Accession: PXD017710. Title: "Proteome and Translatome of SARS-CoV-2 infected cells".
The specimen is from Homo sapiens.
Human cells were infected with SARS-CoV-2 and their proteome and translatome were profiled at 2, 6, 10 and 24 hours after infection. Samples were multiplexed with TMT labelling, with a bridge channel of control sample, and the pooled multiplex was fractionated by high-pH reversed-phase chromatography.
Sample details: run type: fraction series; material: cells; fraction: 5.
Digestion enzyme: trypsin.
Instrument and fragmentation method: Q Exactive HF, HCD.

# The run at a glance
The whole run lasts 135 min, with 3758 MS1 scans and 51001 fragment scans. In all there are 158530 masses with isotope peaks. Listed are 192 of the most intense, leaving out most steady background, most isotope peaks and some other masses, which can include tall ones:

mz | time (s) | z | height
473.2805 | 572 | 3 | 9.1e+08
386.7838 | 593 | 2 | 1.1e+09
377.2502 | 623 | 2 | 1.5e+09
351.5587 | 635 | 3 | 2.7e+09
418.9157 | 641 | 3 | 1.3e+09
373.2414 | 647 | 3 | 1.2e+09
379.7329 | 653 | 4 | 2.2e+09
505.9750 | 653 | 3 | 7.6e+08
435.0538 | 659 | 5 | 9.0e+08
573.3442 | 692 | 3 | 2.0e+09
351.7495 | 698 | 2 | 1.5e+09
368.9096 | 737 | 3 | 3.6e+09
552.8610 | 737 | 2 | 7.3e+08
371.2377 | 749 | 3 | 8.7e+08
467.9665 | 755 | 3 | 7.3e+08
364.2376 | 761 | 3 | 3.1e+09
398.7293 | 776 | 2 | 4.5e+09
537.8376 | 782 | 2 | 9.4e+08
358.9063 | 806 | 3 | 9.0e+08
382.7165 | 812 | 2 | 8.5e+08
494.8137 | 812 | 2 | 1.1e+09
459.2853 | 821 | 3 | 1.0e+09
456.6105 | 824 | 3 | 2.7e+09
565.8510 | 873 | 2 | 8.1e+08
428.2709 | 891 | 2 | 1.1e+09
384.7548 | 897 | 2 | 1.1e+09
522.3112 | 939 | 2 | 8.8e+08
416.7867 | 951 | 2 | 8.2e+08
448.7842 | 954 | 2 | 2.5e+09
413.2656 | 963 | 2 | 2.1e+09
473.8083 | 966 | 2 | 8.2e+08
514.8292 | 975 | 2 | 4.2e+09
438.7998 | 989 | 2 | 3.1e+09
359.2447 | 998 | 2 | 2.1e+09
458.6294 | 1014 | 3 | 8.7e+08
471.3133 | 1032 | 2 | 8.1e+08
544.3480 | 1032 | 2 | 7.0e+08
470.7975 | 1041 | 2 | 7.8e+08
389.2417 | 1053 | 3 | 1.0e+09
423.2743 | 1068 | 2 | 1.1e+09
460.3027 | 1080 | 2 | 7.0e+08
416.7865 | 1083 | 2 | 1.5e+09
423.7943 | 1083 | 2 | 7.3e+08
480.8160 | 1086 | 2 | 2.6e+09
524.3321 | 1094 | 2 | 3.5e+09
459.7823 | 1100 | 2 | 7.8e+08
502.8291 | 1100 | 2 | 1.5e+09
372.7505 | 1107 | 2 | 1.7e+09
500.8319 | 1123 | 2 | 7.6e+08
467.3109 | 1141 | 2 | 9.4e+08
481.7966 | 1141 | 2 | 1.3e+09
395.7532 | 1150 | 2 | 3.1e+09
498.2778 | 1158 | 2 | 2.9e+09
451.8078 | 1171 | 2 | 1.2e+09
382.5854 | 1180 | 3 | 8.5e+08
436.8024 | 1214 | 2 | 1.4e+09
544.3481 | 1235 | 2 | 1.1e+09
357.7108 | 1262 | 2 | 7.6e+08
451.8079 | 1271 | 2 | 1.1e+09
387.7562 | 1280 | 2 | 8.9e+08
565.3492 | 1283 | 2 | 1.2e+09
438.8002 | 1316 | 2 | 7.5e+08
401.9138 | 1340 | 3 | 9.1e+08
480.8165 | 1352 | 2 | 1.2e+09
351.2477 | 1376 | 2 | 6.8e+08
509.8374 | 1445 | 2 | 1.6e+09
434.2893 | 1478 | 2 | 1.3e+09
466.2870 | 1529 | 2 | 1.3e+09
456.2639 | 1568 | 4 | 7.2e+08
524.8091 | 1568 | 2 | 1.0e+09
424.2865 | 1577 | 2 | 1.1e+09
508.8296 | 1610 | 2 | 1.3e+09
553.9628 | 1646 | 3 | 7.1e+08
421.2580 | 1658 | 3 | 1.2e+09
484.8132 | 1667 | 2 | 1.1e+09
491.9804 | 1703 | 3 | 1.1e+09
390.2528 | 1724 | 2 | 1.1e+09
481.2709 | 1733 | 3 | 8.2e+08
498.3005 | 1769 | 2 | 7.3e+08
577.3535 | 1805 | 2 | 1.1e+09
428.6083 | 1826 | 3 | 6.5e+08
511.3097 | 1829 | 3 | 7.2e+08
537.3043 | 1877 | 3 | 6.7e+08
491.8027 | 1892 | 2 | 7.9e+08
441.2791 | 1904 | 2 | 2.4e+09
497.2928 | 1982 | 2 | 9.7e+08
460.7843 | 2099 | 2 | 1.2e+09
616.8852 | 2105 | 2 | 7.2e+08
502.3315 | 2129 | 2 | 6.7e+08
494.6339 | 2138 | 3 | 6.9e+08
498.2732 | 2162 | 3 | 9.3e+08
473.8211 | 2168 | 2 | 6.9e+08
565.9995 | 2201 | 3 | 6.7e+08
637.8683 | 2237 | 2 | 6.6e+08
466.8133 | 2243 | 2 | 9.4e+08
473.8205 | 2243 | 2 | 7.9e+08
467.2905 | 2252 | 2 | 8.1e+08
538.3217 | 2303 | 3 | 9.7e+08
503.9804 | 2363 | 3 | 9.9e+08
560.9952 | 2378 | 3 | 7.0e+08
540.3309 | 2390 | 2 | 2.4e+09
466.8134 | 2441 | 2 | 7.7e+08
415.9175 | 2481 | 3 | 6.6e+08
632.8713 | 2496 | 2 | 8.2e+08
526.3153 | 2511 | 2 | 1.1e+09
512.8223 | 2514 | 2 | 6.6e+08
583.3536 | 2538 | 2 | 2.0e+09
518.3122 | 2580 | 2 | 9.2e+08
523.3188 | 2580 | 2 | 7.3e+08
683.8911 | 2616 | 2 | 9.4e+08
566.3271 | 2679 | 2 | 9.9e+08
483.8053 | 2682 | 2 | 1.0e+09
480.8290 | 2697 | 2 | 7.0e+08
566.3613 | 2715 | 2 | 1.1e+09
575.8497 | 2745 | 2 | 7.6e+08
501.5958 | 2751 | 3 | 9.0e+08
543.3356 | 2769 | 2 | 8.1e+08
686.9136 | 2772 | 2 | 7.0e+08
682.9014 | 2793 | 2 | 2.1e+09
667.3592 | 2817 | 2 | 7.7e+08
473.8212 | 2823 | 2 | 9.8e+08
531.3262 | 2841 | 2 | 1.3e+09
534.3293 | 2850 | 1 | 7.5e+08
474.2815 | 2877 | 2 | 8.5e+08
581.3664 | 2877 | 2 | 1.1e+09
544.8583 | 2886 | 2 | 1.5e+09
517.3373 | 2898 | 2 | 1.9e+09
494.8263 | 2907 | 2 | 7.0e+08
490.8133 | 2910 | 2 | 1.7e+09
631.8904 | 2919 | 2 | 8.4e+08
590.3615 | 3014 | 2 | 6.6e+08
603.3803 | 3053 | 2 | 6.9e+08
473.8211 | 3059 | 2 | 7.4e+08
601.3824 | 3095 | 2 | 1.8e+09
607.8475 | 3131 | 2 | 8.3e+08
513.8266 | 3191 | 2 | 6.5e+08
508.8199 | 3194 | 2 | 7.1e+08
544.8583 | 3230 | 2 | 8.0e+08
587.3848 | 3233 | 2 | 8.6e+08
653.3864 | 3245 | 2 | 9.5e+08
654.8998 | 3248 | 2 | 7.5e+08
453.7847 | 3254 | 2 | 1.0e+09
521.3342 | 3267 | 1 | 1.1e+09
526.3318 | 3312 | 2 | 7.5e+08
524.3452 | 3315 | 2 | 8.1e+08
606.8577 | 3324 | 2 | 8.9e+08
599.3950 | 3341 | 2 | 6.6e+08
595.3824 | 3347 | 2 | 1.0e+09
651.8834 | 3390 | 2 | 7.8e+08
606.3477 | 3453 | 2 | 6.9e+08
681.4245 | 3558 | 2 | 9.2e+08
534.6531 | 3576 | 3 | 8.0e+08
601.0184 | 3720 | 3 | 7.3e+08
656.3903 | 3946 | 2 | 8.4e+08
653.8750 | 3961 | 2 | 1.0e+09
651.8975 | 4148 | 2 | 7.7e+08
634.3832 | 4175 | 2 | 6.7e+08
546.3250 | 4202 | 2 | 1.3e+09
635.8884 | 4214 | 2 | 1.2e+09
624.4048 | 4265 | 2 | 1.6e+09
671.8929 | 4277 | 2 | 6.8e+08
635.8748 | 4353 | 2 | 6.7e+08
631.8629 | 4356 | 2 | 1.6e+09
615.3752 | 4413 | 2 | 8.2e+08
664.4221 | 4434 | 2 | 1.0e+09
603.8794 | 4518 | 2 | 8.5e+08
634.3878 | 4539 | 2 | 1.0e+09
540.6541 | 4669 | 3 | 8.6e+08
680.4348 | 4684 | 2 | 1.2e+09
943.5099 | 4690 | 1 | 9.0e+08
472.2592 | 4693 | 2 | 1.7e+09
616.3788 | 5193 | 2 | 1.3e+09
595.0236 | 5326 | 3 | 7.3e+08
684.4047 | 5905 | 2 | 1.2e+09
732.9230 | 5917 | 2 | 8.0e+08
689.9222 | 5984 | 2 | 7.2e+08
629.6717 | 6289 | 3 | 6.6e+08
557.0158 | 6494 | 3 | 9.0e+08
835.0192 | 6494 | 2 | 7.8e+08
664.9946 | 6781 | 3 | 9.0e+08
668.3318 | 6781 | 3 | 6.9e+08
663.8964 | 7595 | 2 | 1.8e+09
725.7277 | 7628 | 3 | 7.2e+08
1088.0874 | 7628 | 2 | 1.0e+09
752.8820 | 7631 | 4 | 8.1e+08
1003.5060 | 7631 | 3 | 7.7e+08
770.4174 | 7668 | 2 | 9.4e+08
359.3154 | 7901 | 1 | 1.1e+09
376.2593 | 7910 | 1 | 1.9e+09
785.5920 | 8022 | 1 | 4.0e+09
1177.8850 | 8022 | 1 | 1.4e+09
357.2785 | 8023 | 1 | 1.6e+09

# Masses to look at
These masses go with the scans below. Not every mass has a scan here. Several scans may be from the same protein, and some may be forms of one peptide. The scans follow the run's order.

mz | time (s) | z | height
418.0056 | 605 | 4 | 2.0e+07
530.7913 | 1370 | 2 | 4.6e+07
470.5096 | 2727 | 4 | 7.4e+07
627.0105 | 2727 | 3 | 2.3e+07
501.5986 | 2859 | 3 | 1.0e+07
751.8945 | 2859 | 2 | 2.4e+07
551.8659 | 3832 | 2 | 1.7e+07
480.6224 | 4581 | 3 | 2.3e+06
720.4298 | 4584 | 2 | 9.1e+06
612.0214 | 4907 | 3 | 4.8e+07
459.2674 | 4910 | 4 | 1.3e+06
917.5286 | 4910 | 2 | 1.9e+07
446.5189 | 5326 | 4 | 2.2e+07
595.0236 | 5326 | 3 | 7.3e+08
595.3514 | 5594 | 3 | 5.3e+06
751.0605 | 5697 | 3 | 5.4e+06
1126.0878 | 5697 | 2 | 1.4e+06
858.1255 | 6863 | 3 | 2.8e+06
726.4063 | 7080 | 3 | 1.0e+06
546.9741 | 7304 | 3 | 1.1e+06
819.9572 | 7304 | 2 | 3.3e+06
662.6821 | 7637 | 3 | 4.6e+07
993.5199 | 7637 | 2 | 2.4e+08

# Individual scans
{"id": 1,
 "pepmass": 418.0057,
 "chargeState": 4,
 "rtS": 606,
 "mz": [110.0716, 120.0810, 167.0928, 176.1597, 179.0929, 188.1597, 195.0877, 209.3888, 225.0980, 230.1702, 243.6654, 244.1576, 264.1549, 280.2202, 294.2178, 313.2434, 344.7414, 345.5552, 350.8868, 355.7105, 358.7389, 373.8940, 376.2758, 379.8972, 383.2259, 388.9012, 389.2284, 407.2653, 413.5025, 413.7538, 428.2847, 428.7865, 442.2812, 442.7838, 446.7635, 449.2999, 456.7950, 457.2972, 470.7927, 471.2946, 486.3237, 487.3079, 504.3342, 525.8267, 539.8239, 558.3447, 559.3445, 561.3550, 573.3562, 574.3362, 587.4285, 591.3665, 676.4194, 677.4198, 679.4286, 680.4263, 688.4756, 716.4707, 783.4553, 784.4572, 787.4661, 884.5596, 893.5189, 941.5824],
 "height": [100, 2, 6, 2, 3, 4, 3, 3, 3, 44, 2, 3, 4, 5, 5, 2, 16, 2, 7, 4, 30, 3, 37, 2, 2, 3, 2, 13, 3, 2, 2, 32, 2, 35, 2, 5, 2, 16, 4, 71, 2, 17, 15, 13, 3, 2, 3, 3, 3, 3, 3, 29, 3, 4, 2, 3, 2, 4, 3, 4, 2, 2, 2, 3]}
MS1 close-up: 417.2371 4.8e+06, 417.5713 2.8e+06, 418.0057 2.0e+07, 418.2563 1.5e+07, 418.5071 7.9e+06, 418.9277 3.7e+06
Annotated peaks: y(1) (376.2758), y(2) (504.3342), y(3) (591.3665), b(1) (587.4285), b(1)++ (294.2178), b(2) (716.4707), b(2)++ (358.7389), b(3)++ (407.2653), b(4) (884.5596), b(4)++ (442.7838), b(5) (941.5824), b(5)++ (471.2946), b(6)++ (539.8239), b(7)+++ (389.2284), y(2)-H2O (486.3237), y(2)-NH3 (487.3079), y(2)-NH3++ (244.1576), y(3)-H2O (573.3562), y(3)-NH3 (574.3362), y(4)-H2O++ (355.7105), a(2) (688.4756), prec-H2O++++ (413.5025), int. GH-CO (167.0928), int. GH (195.0877), int. HS (225.0980), H immonium (110.0716), whole tag (230.1702), prec-H2O++++ isotope (413.7538)
ID: [TMT6plex]-K[TMT6plex]EPAGHSQK[TMT6plex]
Probability: 99%

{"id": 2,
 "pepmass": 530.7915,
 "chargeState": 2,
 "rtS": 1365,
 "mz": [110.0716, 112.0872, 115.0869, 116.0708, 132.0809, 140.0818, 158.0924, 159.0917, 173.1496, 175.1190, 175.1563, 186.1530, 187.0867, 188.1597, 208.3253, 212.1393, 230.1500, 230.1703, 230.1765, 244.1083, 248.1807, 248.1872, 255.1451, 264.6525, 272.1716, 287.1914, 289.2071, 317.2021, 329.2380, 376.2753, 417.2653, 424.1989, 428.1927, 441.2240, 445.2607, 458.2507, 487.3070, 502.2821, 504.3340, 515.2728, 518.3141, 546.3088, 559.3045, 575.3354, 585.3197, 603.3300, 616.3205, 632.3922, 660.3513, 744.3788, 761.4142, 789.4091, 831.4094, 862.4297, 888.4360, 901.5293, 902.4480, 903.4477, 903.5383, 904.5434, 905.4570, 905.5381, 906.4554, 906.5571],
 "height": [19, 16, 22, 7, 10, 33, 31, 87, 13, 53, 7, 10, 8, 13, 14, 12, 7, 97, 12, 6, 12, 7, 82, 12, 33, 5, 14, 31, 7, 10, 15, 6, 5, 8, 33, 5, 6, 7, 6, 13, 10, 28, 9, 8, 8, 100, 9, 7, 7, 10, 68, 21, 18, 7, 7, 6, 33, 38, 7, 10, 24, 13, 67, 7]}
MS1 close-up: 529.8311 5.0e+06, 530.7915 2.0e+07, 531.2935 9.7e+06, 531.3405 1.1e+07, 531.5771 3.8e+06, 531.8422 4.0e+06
Annotated peaks: y(1) (175.1190), y(2) (272.1716), y(3) (458.2507), y(4) (515.2728), y(5) (616.3205), y(6) (744.3788), b(1) (317.2021), b(2) (445.2607), b(3) (546.3088), b(4) (603.3300), b(5) (789.4091), y(1)-NH3 (158.0924), y(2)-NH3 (255.1451), y(3)-NH3 (441.2240), b(4)-H2O (585.3197), a(1) (289.2071), a(2) (417.2653), a(3) (518.3141), a(4) (575.3354), a(5) (761.4142), int. GW (244.1083), R-NH3 immonium (112.0872), W immonium (159.0917), whole tag (230.1703)
ID: [TMT6plex]-SQTGWPR
Probability: 99%

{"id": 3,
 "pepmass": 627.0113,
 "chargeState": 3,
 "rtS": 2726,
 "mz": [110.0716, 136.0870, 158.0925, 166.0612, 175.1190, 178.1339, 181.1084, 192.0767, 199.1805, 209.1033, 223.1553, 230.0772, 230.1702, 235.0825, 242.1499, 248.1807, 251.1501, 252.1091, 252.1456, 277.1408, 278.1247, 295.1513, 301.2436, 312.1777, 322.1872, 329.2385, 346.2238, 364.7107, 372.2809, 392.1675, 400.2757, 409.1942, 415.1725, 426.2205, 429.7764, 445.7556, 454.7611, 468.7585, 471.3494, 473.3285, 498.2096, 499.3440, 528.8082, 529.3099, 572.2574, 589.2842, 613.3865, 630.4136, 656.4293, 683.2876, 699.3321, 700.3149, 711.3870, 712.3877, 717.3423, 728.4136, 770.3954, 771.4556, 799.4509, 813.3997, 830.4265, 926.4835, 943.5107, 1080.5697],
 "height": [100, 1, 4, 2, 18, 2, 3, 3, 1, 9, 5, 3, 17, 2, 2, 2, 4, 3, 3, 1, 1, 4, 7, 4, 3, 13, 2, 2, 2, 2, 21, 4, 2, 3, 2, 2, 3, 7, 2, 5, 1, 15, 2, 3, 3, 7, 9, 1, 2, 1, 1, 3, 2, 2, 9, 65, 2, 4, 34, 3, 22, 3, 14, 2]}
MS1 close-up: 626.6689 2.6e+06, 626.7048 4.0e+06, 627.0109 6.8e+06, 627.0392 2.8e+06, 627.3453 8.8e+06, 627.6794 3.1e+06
Annotated peaks: y(1) (175.1190), y(2) (312.1777), y(3) (426.2205), y(4) (589.2842), y(5) (717.3423), y(6) (830.4265), y(7) (943.5107), y(8) (1080.5697), b(1) (329.2385), b(2) (400.2757), b(3) (499.3440), b(4) (613.3865), b(5) (728.4136), b(6) (799.4509), b(7)++ (468.7585), y(1)-NH3 (158.0925), y(3)-NH3 (409.1942), y(4)-NH3 (572.2574), y(5)-NH3 (700.3149), y(6)-NH3 (813.3997), y(7)-NH3 (926.4835), b(5)-NH3 (711.3870), a(1) (301.2436), a(2) (372.2809), a(3) (471.3494), a(6) (771.4556), int. AH-CO (181.1084), int. AH (209.1033), int. HL-CO (223.1553), int. ND (230.0772), int. LQ (242.1499), int. HL (251.1501), int. NH (252.1091), int. AHL (322.1872), int. YNH (415.1725), H immonium (110.0716), whole tag (230.1702)
ID: [TMT6plex]-VAVNDAHLLQYNHR
Probability: 99%

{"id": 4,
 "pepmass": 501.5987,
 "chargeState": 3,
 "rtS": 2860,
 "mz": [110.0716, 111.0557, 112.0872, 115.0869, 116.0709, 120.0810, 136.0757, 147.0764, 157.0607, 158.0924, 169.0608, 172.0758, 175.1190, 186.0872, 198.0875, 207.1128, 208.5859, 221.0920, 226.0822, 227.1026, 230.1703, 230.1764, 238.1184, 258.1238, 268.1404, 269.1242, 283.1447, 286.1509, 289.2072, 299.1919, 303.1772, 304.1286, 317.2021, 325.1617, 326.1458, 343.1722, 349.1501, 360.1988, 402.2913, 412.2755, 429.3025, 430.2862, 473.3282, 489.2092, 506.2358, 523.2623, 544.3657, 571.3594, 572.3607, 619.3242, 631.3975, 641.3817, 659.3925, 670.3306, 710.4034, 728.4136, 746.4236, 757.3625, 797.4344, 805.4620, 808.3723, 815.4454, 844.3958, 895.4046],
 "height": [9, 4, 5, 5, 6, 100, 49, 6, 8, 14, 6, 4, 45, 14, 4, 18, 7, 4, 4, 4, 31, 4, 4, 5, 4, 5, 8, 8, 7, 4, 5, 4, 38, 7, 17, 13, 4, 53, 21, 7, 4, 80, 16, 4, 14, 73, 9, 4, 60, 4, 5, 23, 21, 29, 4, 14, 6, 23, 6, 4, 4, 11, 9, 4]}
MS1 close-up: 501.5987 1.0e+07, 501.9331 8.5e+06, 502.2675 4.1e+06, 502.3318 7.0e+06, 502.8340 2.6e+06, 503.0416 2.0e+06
Annotated peaks: y(1) (175.1190), y(2) (303.1772), y(3) (360.1988), y(4) (523.2623), y(5) (670.3306), y(6) (757.3625), y(7) (844.3958), b(1) (317.2021), b(2) (430.2862), b(4) (572.3607), b(5) (659.3925), b(6) (746.4236), y(1)-NH3 (158.0924), y(2)-NH3 (286.1509), y(3)-NH3 (343.1722), y(4)-NH3 (506.2358), b(2)-H2O (412.2755), b(5)-H2O (641.3817), b(6)-H2O (728.4136), b(7)-H2O (815.4454), a(1) (289.2072), a(2) (402.2913), a(3) (473.3282), a(4) (544.3657), a(5) (631.3975), int. GQ (186.0872), int. YG (221.0920), int. YGQ (349.1501), R-NH3 immonium (112.0872), F immonium (120.0810), Y immonium (136.0757), whole tag (230.1703)
ID: [TMT6plex]-SLAASSSFYGQR
Probability: 99%

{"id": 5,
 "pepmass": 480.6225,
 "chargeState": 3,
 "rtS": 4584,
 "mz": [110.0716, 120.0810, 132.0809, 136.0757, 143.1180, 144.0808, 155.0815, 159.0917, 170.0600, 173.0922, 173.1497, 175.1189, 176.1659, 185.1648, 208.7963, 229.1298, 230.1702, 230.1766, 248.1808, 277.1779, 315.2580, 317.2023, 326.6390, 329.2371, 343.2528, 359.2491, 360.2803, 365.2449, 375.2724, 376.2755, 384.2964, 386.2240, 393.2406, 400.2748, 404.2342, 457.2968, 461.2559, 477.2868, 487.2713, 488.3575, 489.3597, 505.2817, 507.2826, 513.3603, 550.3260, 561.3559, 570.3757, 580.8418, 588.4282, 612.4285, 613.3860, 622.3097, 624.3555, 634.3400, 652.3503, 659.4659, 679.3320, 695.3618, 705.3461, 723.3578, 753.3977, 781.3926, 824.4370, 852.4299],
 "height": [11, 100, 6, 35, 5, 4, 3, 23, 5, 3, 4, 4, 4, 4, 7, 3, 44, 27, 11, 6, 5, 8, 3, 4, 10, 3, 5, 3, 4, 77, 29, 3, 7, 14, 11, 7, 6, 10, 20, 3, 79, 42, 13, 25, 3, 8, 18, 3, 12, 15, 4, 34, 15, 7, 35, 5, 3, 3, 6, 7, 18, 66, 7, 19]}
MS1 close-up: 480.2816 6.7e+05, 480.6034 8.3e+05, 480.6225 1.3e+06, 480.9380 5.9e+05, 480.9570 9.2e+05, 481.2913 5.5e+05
Annotated peaks: y(1) (376.2755), y(2) (489.3597), y(3) (588.4282), y(4) (659.4659), b(1) (317.2023), b(2) (404.2342), b(3) (505.2817), b(4) (652.3503), b(5) (781.3926), b(6) (852.4299), y(1)-NH3 (359.2491), b(2)-H2O (386.2240), b(3)-H2O (487.2713), b(4)-H2O (634.3400), a(3) (477.2868), a(4) (624.3555), a(5) (753.3977), a(6) (824.4370), F immonium (120.0810), whole tag (230.1702)
ID: [TMT6plex]-SSTFEAVLK[TMT6plex]
Probability: 99%

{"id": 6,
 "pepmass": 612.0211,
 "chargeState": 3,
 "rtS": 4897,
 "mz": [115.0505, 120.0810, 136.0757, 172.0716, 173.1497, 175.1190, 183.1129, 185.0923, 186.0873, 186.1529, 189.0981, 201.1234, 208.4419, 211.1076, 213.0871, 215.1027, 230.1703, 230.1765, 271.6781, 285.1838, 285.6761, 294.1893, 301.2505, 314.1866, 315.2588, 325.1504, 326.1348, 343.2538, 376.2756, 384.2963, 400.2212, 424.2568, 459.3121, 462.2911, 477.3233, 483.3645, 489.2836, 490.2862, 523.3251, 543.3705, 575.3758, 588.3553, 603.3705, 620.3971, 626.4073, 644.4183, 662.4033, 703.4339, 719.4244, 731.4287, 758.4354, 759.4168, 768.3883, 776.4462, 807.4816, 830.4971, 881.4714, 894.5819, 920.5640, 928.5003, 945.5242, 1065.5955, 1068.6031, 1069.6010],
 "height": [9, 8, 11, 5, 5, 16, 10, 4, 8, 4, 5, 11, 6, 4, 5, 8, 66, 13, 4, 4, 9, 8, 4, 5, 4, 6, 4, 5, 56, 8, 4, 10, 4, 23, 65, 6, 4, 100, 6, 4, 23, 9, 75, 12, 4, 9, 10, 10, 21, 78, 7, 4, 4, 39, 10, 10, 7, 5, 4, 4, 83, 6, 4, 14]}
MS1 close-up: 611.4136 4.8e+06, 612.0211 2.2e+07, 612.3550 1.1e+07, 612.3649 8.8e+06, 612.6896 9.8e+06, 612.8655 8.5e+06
Annotated peaks: y(1) (376.2756), y(2) (477.3233), y(4) (662.4033), y(5) (719.4244), y(6) (776.4462), b(2) (490.2862), b(3) (603.3705), b(4) (731.4287), b(5) (830.4971), b(6) (945.5242), y(2)-H2O (459.3121), y(3)-NH3 (588.3553), y(3)-H2O++ (294.1893), y(6)-H2O (758.4354), y(6)-NH3 (759.4168), b(6)-NH3 (928.5003), a(2) (462.2911), a(3) (575.3758), a(4) (703.4339), int. GG (115.0505), int. GGG (172.0716), int. GQ (186.0873), int. VD (215.1027), Y immonium (136.0757), whole tag (230.1703)
ID: [TMT6plex]-PYIQVDIGGGQTK[TMT6plex]
Probability: 99%

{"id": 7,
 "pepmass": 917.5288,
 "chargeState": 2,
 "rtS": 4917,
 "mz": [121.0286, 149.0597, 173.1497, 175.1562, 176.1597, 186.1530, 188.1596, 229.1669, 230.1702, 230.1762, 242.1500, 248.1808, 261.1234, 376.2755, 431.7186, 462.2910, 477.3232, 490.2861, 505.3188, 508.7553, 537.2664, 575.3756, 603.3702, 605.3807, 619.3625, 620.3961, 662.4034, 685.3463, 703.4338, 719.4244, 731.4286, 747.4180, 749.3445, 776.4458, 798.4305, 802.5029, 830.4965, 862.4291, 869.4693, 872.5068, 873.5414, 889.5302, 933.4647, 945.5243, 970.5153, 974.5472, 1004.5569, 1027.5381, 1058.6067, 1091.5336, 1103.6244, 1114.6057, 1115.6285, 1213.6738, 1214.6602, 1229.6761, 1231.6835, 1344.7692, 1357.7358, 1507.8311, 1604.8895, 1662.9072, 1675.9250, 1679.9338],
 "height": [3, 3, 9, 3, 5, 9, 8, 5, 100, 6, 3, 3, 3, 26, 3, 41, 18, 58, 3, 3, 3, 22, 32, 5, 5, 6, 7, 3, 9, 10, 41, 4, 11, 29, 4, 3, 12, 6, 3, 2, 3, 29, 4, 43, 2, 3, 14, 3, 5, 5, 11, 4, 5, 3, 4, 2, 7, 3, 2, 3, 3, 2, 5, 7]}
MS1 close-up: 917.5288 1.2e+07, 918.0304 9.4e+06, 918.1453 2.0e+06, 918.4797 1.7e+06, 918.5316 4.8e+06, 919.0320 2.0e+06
The same neutral mass as scan 6, at another charge and at about the same time. Shared peaks include scan 6's b(4), b(5), b(6), y(1), y(2), y(4), y(5) and y(6).
Annotated peaks: y(1) (376.2755), y(2) (477.3232), y(3) (605.3807), y(4) (662.4034), y(5) (719.4244), y(6) (776.4458), y(7) (889.5302), y(8) (1004.5569), y(9) (1103.6244), y(10) (1231.6835), y(11) (1344.7692), y(12) (1507.8311), b(2) (490.2861), b(3) (603.3702), b(4) (731.4286), b(5) (830.4965), b(6) (945.5243), b(7) (1058.6067), b(8) (1115.6285), b(10) (1229.6761), b(11) (1357.7358), y(7)-NH3 (872.5068), y(10)-H2O (1213.6738), y(10)-NH3 (1214.6602), a(2) (462.2910), a(3) (575.3756), a(4) (703.4338), a(5) (802.5029), int. IQ (242.1500), whole tag (230.1702)
ID: [TMT6plex]-PYIQVDIGGGQTK[TMT6plex]
Probability: 99%

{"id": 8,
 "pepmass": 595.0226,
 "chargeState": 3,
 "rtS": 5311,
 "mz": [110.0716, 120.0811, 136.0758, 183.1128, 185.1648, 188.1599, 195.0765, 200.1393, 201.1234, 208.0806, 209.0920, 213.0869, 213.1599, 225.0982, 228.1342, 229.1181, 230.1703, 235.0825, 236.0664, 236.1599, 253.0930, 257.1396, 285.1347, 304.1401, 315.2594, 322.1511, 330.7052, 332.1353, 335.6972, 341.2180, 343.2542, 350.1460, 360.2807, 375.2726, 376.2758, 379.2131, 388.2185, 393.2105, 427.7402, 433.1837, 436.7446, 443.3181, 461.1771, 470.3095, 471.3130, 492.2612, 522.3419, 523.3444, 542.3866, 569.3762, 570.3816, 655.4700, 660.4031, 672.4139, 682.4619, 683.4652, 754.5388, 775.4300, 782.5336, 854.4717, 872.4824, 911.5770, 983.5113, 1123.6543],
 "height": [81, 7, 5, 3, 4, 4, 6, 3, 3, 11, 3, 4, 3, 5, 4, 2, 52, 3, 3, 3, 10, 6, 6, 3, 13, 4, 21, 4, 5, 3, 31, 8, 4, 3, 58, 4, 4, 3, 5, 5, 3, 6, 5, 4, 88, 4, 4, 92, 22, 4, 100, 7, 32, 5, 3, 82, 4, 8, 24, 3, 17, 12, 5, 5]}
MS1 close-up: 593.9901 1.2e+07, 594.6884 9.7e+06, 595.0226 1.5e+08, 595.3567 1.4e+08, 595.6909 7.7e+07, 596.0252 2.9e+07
Annotated peaks: y(1) (376.2758), y(2) (523.3444), y(3) (660.4031), y(3)++ (330.7052), y(4) (775.4300), y(4)++ (388.2185), y(5) (872.4824), y(5)++ (436.7446), b(1) (343.2542), b(2) (471.3130), b(3) (570.3816), b(4) (683.4652), b(5) (782.5336), b(6) (911.5770), b(8) (1123.6543), y(4)-H2O++ (379.2131), y(5)-H2O (854.4717), y(5)-H2O++ (427.7402), y(6)-H2O (983.5113), y(6)-H2O++ (492.2612), a(1) (315.2594), a(2) (443.3181), a(3) (542.3866), a(4) (655.4700), a(5) (754.5388), int. VL-CO (185.1648), int. QV-CO (200.1393), int. VE-CO (201.1234), int. PD (213.0869), int. VL (213.1599), int. DH-CO (225.0982), int. QV (228.1342), int. VE (229.1181), int. DH (253.0930), int. HF-CO (257.1396), int. HF (285.1347), int. QVL (341.2180), int. PDH (350.1460), H immonium (110.0716), F immonium (120.0811), whole tag (230.1703)
ID: [TMT6plex]-IQVLVEPDHFK[TMT6plex]
Probability: 99%

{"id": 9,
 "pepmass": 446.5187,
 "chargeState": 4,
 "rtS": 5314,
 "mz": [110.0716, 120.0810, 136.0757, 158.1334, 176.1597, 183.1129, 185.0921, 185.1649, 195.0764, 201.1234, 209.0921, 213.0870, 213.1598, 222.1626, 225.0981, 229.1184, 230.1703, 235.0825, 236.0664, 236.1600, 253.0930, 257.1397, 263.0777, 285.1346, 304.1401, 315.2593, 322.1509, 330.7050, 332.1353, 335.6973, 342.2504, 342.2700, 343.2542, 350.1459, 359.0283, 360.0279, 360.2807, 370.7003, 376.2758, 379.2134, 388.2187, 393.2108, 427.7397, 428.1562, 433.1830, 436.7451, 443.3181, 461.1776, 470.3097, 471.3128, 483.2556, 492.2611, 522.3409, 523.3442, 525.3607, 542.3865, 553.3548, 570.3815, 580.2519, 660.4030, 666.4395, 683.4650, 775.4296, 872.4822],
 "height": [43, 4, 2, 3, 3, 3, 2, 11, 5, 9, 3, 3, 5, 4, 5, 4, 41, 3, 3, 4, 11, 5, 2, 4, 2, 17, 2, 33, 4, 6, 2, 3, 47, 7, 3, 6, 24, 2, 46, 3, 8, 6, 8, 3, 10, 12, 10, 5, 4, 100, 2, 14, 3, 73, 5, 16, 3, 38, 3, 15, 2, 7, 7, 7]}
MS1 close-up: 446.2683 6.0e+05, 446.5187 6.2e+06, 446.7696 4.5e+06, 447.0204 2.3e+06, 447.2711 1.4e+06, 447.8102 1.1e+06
Same neutral mass as scan 8, at another charge and at about the same time. The peaks in common include that scan's y(1), y(2), y(3), y(3)++, y(4), y(4)++, y(5) and y(5)++.
Annotated peaks: y(1) (376.2758), y(2) (523.3442), y(3) (660.4030), y(3)++ (330.7050), y(4) (775.4296), y(4)++ (388.2187), y(5) (872.4822), y(5)++ (436.7451), b(1) (343.2542), b(2) (471.3128), b(3) (570.3815), b(4) (683.4650), y(4)-H2O++ (379.2134), y(5)-H2O++ (427.7397), y(6)-H2O++ (492.2611), b(3)-NH3 (553.3548), b(4)-NH3 (666.4395), a(1) (315.2593), a(2) (443.3181), a(3) (542.3865), int. PD-CO (185.0921), int. VL-CO (185.1649), int. VE-CO (201.1234), int. PD (213.0870), int. VL (213.1598), int. DH-CO (225.0981), int. VE (229.1184), int. DH (253.0930), int. HF-CO (257.1397), int. HF (285.1346), int. PDH (350.1459), H immonium (110.0716), F immonium (120.0810), whole tag (230.1703)
ID: [TMT6plex]-IQVLVEPDHFK[TMT6plex]
Probability: 99%

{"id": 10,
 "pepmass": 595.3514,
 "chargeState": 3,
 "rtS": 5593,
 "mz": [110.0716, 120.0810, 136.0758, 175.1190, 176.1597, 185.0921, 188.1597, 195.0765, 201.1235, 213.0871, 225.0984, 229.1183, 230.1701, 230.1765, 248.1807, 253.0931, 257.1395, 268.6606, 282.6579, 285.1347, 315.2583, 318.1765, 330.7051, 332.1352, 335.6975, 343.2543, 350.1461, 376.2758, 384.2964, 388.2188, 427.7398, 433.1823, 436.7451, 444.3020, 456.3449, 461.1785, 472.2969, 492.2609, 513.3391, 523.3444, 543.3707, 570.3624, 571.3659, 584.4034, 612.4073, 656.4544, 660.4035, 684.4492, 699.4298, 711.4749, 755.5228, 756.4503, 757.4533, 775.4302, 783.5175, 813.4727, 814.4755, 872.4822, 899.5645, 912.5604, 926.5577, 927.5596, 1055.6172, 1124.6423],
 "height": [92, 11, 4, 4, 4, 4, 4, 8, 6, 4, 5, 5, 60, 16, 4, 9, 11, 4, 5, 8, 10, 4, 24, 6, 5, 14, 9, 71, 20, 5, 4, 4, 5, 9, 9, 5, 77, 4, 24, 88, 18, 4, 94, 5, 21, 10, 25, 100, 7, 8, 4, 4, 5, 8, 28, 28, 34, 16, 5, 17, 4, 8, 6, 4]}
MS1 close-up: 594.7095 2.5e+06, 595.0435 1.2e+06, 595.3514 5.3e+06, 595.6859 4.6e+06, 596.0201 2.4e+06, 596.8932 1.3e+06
Compared with scan 8, the neutral mass is about 0.99 Da heavier. Shared peaks include that scan's y(1), y(2), y(3), y(3)++, y(4), y(4)++, y(5) and y(5)++. Shifted by that mass: that scan's b(2) to 472.2969, b(3) to 571.3659, b(4) to 684.4492, b(5) to 783.5175, b(6) to 912.5604.
Annotated peaks: y(1) (376.2758), y(2) (523.3444), y(3) (660.4035), y(3)++ (330.7051), y(4) (775.4302), y(4)++ (388.2188), y(5) (872.4822), y(5)++ (436.7451), b(1) (343.2543), b(2) (472.2969), b(3) (571.3659), b(4) (684.4492), b(5) (783.5175), b(6) (912.5604), b(8) (1124.6423), y(5)-H2O++ (427.7398), y(6)-H2O++ (492.2609), a(1) (315.2583), a(2) (444.3020), a(3) (543.3707), a(4) (656.4544), a(5) (755.5228), int. PD-CO (185.0921), int. Q[Deamidated]V-CO (201.1235), int. PD (213.0871), int. DH-CO (225.0984), int. Q[Deamidated]V (229.1183), int. DH (253.0931), int. HF-CO (257.1395), int. HF (285.1347), int. PDH (350.1461), H immonium (110.0716), F immonium (120.0810), whole tag (230.1701)
ID: [TMT6plex]-IQ[Deamidated]VLVEPDHFK[TMT6plex]
Probability: 99%

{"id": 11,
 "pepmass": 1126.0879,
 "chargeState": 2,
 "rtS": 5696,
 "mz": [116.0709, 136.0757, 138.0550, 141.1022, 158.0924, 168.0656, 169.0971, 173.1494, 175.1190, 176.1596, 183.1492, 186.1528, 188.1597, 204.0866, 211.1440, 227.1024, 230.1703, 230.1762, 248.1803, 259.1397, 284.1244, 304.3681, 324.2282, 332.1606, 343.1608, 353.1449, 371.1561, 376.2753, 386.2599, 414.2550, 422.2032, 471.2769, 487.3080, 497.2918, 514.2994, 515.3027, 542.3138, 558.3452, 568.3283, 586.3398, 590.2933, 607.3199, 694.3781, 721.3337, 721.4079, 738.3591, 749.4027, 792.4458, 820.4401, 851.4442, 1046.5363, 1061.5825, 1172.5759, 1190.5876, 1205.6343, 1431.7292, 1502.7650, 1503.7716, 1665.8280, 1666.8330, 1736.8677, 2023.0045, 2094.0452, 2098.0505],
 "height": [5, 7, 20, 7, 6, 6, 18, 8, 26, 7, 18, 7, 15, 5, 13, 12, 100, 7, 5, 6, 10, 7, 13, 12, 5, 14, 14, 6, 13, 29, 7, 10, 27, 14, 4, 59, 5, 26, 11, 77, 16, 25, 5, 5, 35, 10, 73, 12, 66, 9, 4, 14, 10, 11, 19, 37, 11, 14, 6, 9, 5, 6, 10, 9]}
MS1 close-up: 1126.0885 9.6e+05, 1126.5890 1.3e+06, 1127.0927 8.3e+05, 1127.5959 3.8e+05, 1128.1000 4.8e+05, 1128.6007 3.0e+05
Annotated peaks: y(1) (175.1190), y(5) (607.3199), y(6) (738.3591), y(7) (851.4442), y(9) (1061.5825), y(11) (1205.6343), y(13) (1431.7292), y(14) (1502.7650), y(15) (1665.8280), y(16) (1736.8677), b(2) (414.2550), b(3) (515.3027), b(4) (586.3398), b(5) (749.4027), b(6) (820.4401), b(8) (1046.5363), b(10) (1190.5876), y(1)-NH3 (158.0924), y(2)-NH3 (259.1397), y(3)-NH3 (422.2032), y(5)-NH3 (590.2933), y(6)-NH3 (721.3337), b(3)-H2O (497.2918), b(4)-H2O (568.3283), b(10)-H2O (1172.5759), a(2) (386.2599), a(3) (487.3080), a(4) (558.3452), a(5) (721.4079), a(6) (792.4458), int. AP-CO (141.1022), int. AP (169.0971), int. PI-CO (183.1492), int. PI (211.1440), int. PE (227.1024), int. PEG (284.1244), int. PIL (324.2282), int. YAP (332.1606), int. PEGS (371.1561), Y immonium (136.0757), whole tag (230.1703), y(14) isotope (1503.7716), y(15) isotope (1666.8330)
ID: [TMT6plex]-PSTAYAPEGSPILMPAYTR
Probability: 99%

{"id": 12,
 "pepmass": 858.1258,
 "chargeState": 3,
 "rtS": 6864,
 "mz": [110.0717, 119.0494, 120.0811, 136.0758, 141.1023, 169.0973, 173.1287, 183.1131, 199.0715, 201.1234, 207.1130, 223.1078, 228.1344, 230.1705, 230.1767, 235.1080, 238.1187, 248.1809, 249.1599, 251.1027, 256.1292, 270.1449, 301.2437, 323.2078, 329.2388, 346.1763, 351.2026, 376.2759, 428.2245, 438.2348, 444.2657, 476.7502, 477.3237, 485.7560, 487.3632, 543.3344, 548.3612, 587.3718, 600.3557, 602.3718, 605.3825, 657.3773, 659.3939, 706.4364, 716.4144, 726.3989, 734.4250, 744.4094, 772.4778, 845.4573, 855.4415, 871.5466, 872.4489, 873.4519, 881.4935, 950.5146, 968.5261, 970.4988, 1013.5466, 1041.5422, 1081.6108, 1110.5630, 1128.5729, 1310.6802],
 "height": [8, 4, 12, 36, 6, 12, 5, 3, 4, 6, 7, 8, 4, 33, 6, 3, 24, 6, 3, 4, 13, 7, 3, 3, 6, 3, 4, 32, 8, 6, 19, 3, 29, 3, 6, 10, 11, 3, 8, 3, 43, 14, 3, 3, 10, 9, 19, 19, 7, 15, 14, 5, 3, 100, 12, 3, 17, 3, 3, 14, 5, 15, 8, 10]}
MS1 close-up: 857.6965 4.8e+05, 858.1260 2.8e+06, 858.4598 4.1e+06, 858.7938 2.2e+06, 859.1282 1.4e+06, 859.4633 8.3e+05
Annotated peaks: y(1) (376.2759), y(2) (477.3237), y(3) (548.3612), y(4) (605.3825), y(5) (734.4250), y(6) (881.4935), y(7) (968.5261), y(8) (1081.6108), b(1) (329.2388), b(2) (444.2657), b(3) (543.3344), b(4) (600.3557), b(5) (657.3773), b(6) (744.4094), b(7) (873.4519), b(8) (970.4988), b(9) (1041.5422), b(10) (1128.5729), y(4)-H2O (587.3718), y(5)-H2O (716.4144), y(7)-H2O (950.5146), b(6)-H2O (726.3989), b(7)-H2O (855.4415), b(10)-H2O (1110.5630), b(12)-H2O (1310.6802), a(1) (301.2437), a(7) (845.4573), a(9) (1013.5466), int. PA-CO (141.1023), int. PA (169.0973), int. SL-CO (173.1287), int. SL-H2O (183.1131), int. SL (201.1234), int. SF-CO (207.1130), int. SY-CO (223.1078), int. SF (235.1080), int. PAS-H2O (238.1187), int. SY (251.1027), int. PAS (256.1292), F immonium (120.0811), Y immonium (136.0758), whole tag (230.1705)
ID: [TMT6plex]-VDVGGSEPASLSYLSFEGATK[TMT6plex]
Probability: 99%

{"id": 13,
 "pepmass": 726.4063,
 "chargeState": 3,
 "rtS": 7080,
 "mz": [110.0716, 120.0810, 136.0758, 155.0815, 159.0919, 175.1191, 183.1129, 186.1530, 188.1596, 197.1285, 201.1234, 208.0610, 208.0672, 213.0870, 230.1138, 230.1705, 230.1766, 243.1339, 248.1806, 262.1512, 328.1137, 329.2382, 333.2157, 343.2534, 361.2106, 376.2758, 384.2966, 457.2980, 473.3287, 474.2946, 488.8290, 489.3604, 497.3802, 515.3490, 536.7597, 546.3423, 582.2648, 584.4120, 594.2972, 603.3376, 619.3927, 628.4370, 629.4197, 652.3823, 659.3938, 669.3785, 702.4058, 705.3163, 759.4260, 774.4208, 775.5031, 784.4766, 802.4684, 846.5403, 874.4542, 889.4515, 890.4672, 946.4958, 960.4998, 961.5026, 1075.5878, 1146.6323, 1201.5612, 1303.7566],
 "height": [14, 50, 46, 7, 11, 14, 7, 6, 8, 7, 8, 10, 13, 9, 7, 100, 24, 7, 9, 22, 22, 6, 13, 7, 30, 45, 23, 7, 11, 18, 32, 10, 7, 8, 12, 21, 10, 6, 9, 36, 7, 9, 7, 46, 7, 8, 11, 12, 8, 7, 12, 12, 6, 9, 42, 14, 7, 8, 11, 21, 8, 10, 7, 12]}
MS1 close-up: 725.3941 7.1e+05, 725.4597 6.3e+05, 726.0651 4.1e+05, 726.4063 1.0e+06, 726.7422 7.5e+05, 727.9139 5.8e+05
Annotated peaks: y(1) (376.2758), y(6)++ (488.8290), y(7)++ (546.3423), y(9) (1303.7566), y(9)++ (652.3823), b(1) (361.2106), b(2) (474.2946), b(3) (603.3376), b(4) (702.4058), b(5) (759.4260), b(6) (874.4542), b(9) (1201.5612), y(2)-NH3 (515.3490), y(3)-NH3 (628.4370), y(4)-NH3 (775.5031), y(5)-NH3 (846.5403), a(1) (333.2157), int. DP (213.0870), int. LE (243.1339), int. DPD (328.1137), F immonium (120.0810), whole tag (230.1705)
ID: [TMT6plex]-MLEVGDPDDLAFLRK[TMT6plex]
Probability: 99%

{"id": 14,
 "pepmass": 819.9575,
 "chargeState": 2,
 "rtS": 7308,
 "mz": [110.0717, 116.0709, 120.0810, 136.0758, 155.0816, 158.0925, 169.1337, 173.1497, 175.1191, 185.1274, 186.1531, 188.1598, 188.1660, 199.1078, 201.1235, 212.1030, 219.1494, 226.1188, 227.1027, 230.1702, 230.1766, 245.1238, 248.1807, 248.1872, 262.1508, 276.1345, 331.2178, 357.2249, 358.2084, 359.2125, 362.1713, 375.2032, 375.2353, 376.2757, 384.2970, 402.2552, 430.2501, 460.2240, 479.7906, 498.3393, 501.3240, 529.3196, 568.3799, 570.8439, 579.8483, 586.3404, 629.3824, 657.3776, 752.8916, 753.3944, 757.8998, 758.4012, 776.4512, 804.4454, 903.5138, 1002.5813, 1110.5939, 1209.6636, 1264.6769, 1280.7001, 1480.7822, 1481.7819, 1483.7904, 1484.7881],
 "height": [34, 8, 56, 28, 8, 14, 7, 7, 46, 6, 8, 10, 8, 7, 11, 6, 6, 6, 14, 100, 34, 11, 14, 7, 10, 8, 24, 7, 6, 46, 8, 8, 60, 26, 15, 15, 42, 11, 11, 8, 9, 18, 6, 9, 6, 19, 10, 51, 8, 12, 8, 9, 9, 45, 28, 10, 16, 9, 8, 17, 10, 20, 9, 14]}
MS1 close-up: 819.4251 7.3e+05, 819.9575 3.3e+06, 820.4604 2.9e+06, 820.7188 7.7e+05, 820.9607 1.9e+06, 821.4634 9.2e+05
Annotated peaks: y(1) (175.1191), y(2) (262.1508), y(3) (375.2353), y(10) (1110.5939), y(11) (1209.6636), y(12) (1280.7001), b(1) (359.2125), b(2) (430.2501), b(3) (529.3196), b(4) (586.3404), b(5) (657.3776), b(6) (804.4454), b(7) (903.5138), b(8) (1002.5813), b(10) (1264.6769), y(1)-NH3 (158.0925), y(2)-NH3 (245.1238), y(3)-H2O (357.2249), y(3)-NH3 (358.2084), a(1) (331.2178), a(2) (402.2552), a(3) (501.3240), a(5) (629.3824), a(6) (776.4512), int. IS (201.1235), int. GAF (276.1345), int. VFD (362.1713), int. VGAF (375.2032), F immonium (120.0810), whole tag (230.1702)
ID: [TMT6plex]-EAVGAFVVFDISR
Probability: 99%

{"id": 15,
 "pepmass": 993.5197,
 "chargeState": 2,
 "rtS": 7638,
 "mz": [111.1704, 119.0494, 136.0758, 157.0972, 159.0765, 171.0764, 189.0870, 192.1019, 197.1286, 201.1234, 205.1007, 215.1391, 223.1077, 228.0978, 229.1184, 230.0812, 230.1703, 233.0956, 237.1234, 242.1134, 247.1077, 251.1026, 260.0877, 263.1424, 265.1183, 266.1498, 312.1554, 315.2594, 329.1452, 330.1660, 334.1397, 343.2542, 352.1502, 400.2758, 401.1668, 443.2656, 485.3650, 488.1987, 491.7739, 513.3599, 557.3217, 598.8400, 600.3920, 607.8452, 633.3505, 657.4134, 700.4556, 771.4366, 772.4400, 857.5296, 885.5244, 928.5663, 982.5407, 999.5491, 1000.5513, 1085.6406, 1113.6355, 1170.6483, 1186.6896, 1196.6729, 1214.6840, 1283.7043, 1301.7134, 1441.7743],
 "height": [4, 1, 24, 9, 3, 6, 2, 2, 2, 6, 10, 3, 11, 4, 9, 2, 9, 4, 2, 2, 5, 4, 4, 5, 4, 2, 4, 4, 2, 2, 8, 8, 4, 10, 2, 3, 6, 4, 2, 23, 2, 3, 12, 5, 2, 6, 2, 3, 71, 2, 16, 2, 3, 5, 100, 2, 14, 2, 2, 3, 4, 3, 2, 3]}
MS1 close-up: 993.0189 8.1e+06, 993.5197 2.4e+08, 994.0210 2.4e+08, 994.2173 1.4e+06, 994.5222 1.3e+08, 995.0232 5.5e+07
Annotated peaks: y(2) (263.1424), b(1) (343.2542), b(2) (400.2758), b(3) (513.3599), b(4) (600.3920), b(5) (657.4134), b(6) (772.4400), b(7) (885.5244), b(8) (1000.5513), b(9) (1113.6355), b(10) (1214.6840), b(11) (1301.7134), b(8)-H2O (982.5407), b(10)-H2O (1196.6729), b(11)-H2O (1283.7043), b(13)-H2O (1441.7743), a(1) (315.2594), a(3) (485.3650), a(7) (857.5296), a(9) (1085.6406), a(10) (1186.6896), int. SA (159.0765), int. TS-H2O (171.0764), int. TS (189.0870), int. LT-H2O (197.1286), int. IS (201.1234), int. TM-CO (205.1007), int. LT (215.1391), int. SY-CO (223.1077), int. DI (229.1184), int. TM (233.0956), int. YT-CO (237.1234), int. YT-H2O (247.1077), int. SY (251.1026), int. SGD (260.0877), int. YT (265.1183), int. DLT-H2O (312.1554), int. DLT (330.1660), int. SYT-H2O (334.1397), int. SYT (352.1502), int. GDID (401.1668), Y immonium (136.0758), whole tag (230.1703)
ID: [TMT6plex]-LGISGDIDLTSASYTMI
Probability: 99%

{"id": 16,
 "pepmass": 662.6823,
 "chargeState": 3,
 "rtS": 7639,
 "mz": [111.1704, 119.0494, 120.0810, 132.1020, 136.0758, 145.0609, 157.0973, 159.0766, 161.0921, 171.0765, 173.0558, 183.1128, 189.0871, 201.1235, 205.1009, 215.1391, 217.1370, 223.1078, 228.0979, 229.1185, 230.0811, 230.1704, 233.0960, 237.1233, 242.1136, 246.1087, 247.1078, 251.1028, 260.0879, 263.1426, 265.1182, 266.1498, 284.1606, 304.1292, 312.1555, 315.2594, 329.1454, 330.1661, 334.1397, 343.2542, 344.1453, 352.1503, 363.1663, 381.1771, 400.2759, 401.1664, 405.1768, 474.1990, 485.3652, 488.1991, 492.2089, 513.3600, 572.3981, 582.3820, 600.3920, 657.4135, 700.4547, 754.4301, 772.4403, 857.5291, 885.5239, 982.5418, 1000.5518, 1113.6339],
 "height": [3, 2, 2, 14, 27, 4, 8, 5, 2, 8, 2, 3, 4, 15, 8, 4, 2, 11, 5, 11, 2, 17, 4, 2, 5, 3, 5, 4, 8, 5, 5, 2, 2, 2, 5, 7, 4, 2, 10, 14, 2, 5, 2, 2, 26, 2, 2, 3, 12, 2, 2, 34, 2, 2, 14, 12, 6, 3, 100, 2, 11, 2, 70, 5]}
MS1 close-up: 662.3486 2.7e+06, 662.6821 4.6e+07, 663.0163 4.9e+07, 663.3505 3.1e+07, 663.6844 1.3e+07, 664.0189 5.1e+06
The same neutral mass as scan 15, in a different charge state and at about the same time. Recurring here: that scan's b(3), b(4), b(5), b(6), b(7), b(8), b(9) and y(2).
Annotated peaks: y(1) (132.1020), y(2) (263.1426), b(1) (343.2542), b(2) (400.2759), b(3) (513.3600), b(4) (600.3920), b(5) (657.4135), b(6) (772.4403), b(7) (885.5239), b(8) (1000.5518), b(9) (1113.6339), b(4)-H2O (582.3820), b(6)-H2O (754.4301), b(8)-H2O (982.5418), a(1) (315.2594), a(3) (485.3652), a(4) (572.3981), a(7) (857.5291), int. SG (145.0609), int. SA (159.0766), int. TS-CO (161.0921), int. TS-H2O (171.0765), int. GD (173.0558), int. IS-H2O (183.1128), int. TS (189.0871), int. IS (201.1235), int. TM-CO (205.1009), int. LT (215.1391), int. SY-CO (223.1078), int. SAS-H2O (228.0979), int. DI (229.1185), int. TM (233.0960), int. YT-CO (237.1233), int. SAS (246.1087), int. YT-H2O (247.1078), int. SY (251.1028), int. SGD (260.0879), int. YT (265.1182), int. DLT-H2O (312.1555), int. DLT (330.1661), int. SYT-H2O (334.1397), int. DID (344.1453), int. SYT (352.1503), int. GDID (401.1664), Y immonium (136.0758), whole tag (230.1704)
ID: [TMT6plex]-LGISGDIDLTSASYTMI
Probability: 99%

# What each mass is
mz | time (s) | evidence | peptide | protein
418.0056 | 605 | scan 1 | [TMT6plex]-K[TMT6plex]EPAGHSQK[TMT6plex] | PDCD11
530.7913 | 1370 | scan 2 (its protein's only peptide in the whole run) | [TMT6plex]-SQTGWPR | NUDT21 (rests on one peptide)
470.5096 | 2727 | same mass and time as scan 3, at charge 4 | [TMT6plex]-VAVNDAHLLQYNHR | LGALS3
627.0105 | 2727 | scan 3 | [TMT6plex]-VAVNDAHLLQYNHR | LGALS3
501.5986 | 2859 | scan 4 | [TMT6plex]-SLAASSSFYGQR | MOGS
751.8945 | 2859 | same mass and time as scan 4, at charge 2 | [TMT6plex]-SLAASSSFYGQR | MOGS
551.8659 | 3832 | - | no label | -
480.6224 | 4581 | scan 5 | [TMT6plex]-SSTFEAVLK[TMT6plex] | RAB32
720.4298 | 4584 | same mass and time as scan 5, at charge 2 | [TMT6plex]-SSTFEAVLK[TMT6plex] | RAB32
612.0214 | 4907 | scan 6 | [TMT6plex]-PYIQVDIGGGQTK[TMT6plex] | HSPA5
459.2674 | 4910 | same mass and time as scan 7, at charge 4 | [TMT6plex]-PYIQVDIGGGQTK[TMT6plex] | HSPA5
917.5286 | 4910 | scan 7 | [TMT6plex]-PYIQVDIGGGQTK[TMT6plex] | HSPA5
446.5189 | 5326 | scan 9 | [TMT6plex]-IQVLVEPDHFK[TMT6plex] | LGALS3
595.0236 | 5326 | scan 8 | [TMT6plex]-IQVLVEPDHFK[TMT6plex] | LGALS3
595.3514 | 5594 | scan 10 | [TMT6plex]-IQ[Deamidated]VLVEPDHFK[TMT6plex] | LGALS3
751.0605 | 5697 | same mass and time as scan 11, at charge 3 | [TMT6plex]-PSTAYAPEGSPILMPAYTR | FAHD1
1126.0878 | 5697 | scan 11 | [TMT6plex]-PSTAYAPEGSPILMPAYTR | FAHD1
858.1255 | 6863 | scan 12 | [TMT6plex]-VDVGGSEPASLSYLSFEGATK[TMT6plex] | EXOSC3
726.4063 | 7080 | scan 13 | [TMT6plex]-MLEVGDPDDLAFLRK[TMT6plex] | MOGS
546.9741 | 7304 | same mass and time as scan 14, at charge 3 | [TMT6plex]-EAVGAFVVFDISR | RAB32
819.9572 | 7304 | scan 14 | [TMT6plex]-EAVGAFVVFDISR | RAB32
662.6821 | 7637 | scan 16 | [TMT6plex]-LGISGDIDLTSASYTMI | LGALS3
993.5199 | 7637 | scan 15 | [TMT6plex]-LGISGDIDLTSASYTMI | LGALS3

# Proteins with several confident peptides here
- Scans 3, 8, 9, 10, 15 and 16: 3 peptides of Galectin-3 (LGALS3, P17931). These scans cover residues 200-224 and 234-250 of its 250 residues.
- Scans 4 and 13: 2 peptides of Mannosyl-oligosaccharide glucosidase (MOGS, Q13724). These scans cover residues 522-536 and 730-741 of its 837 residues.
- Scans 5 and 14: 2 peptides of Ras-related protein Rab-32 (RAB32, Q13637). These scans cover residues 98-119 of its 225 residues.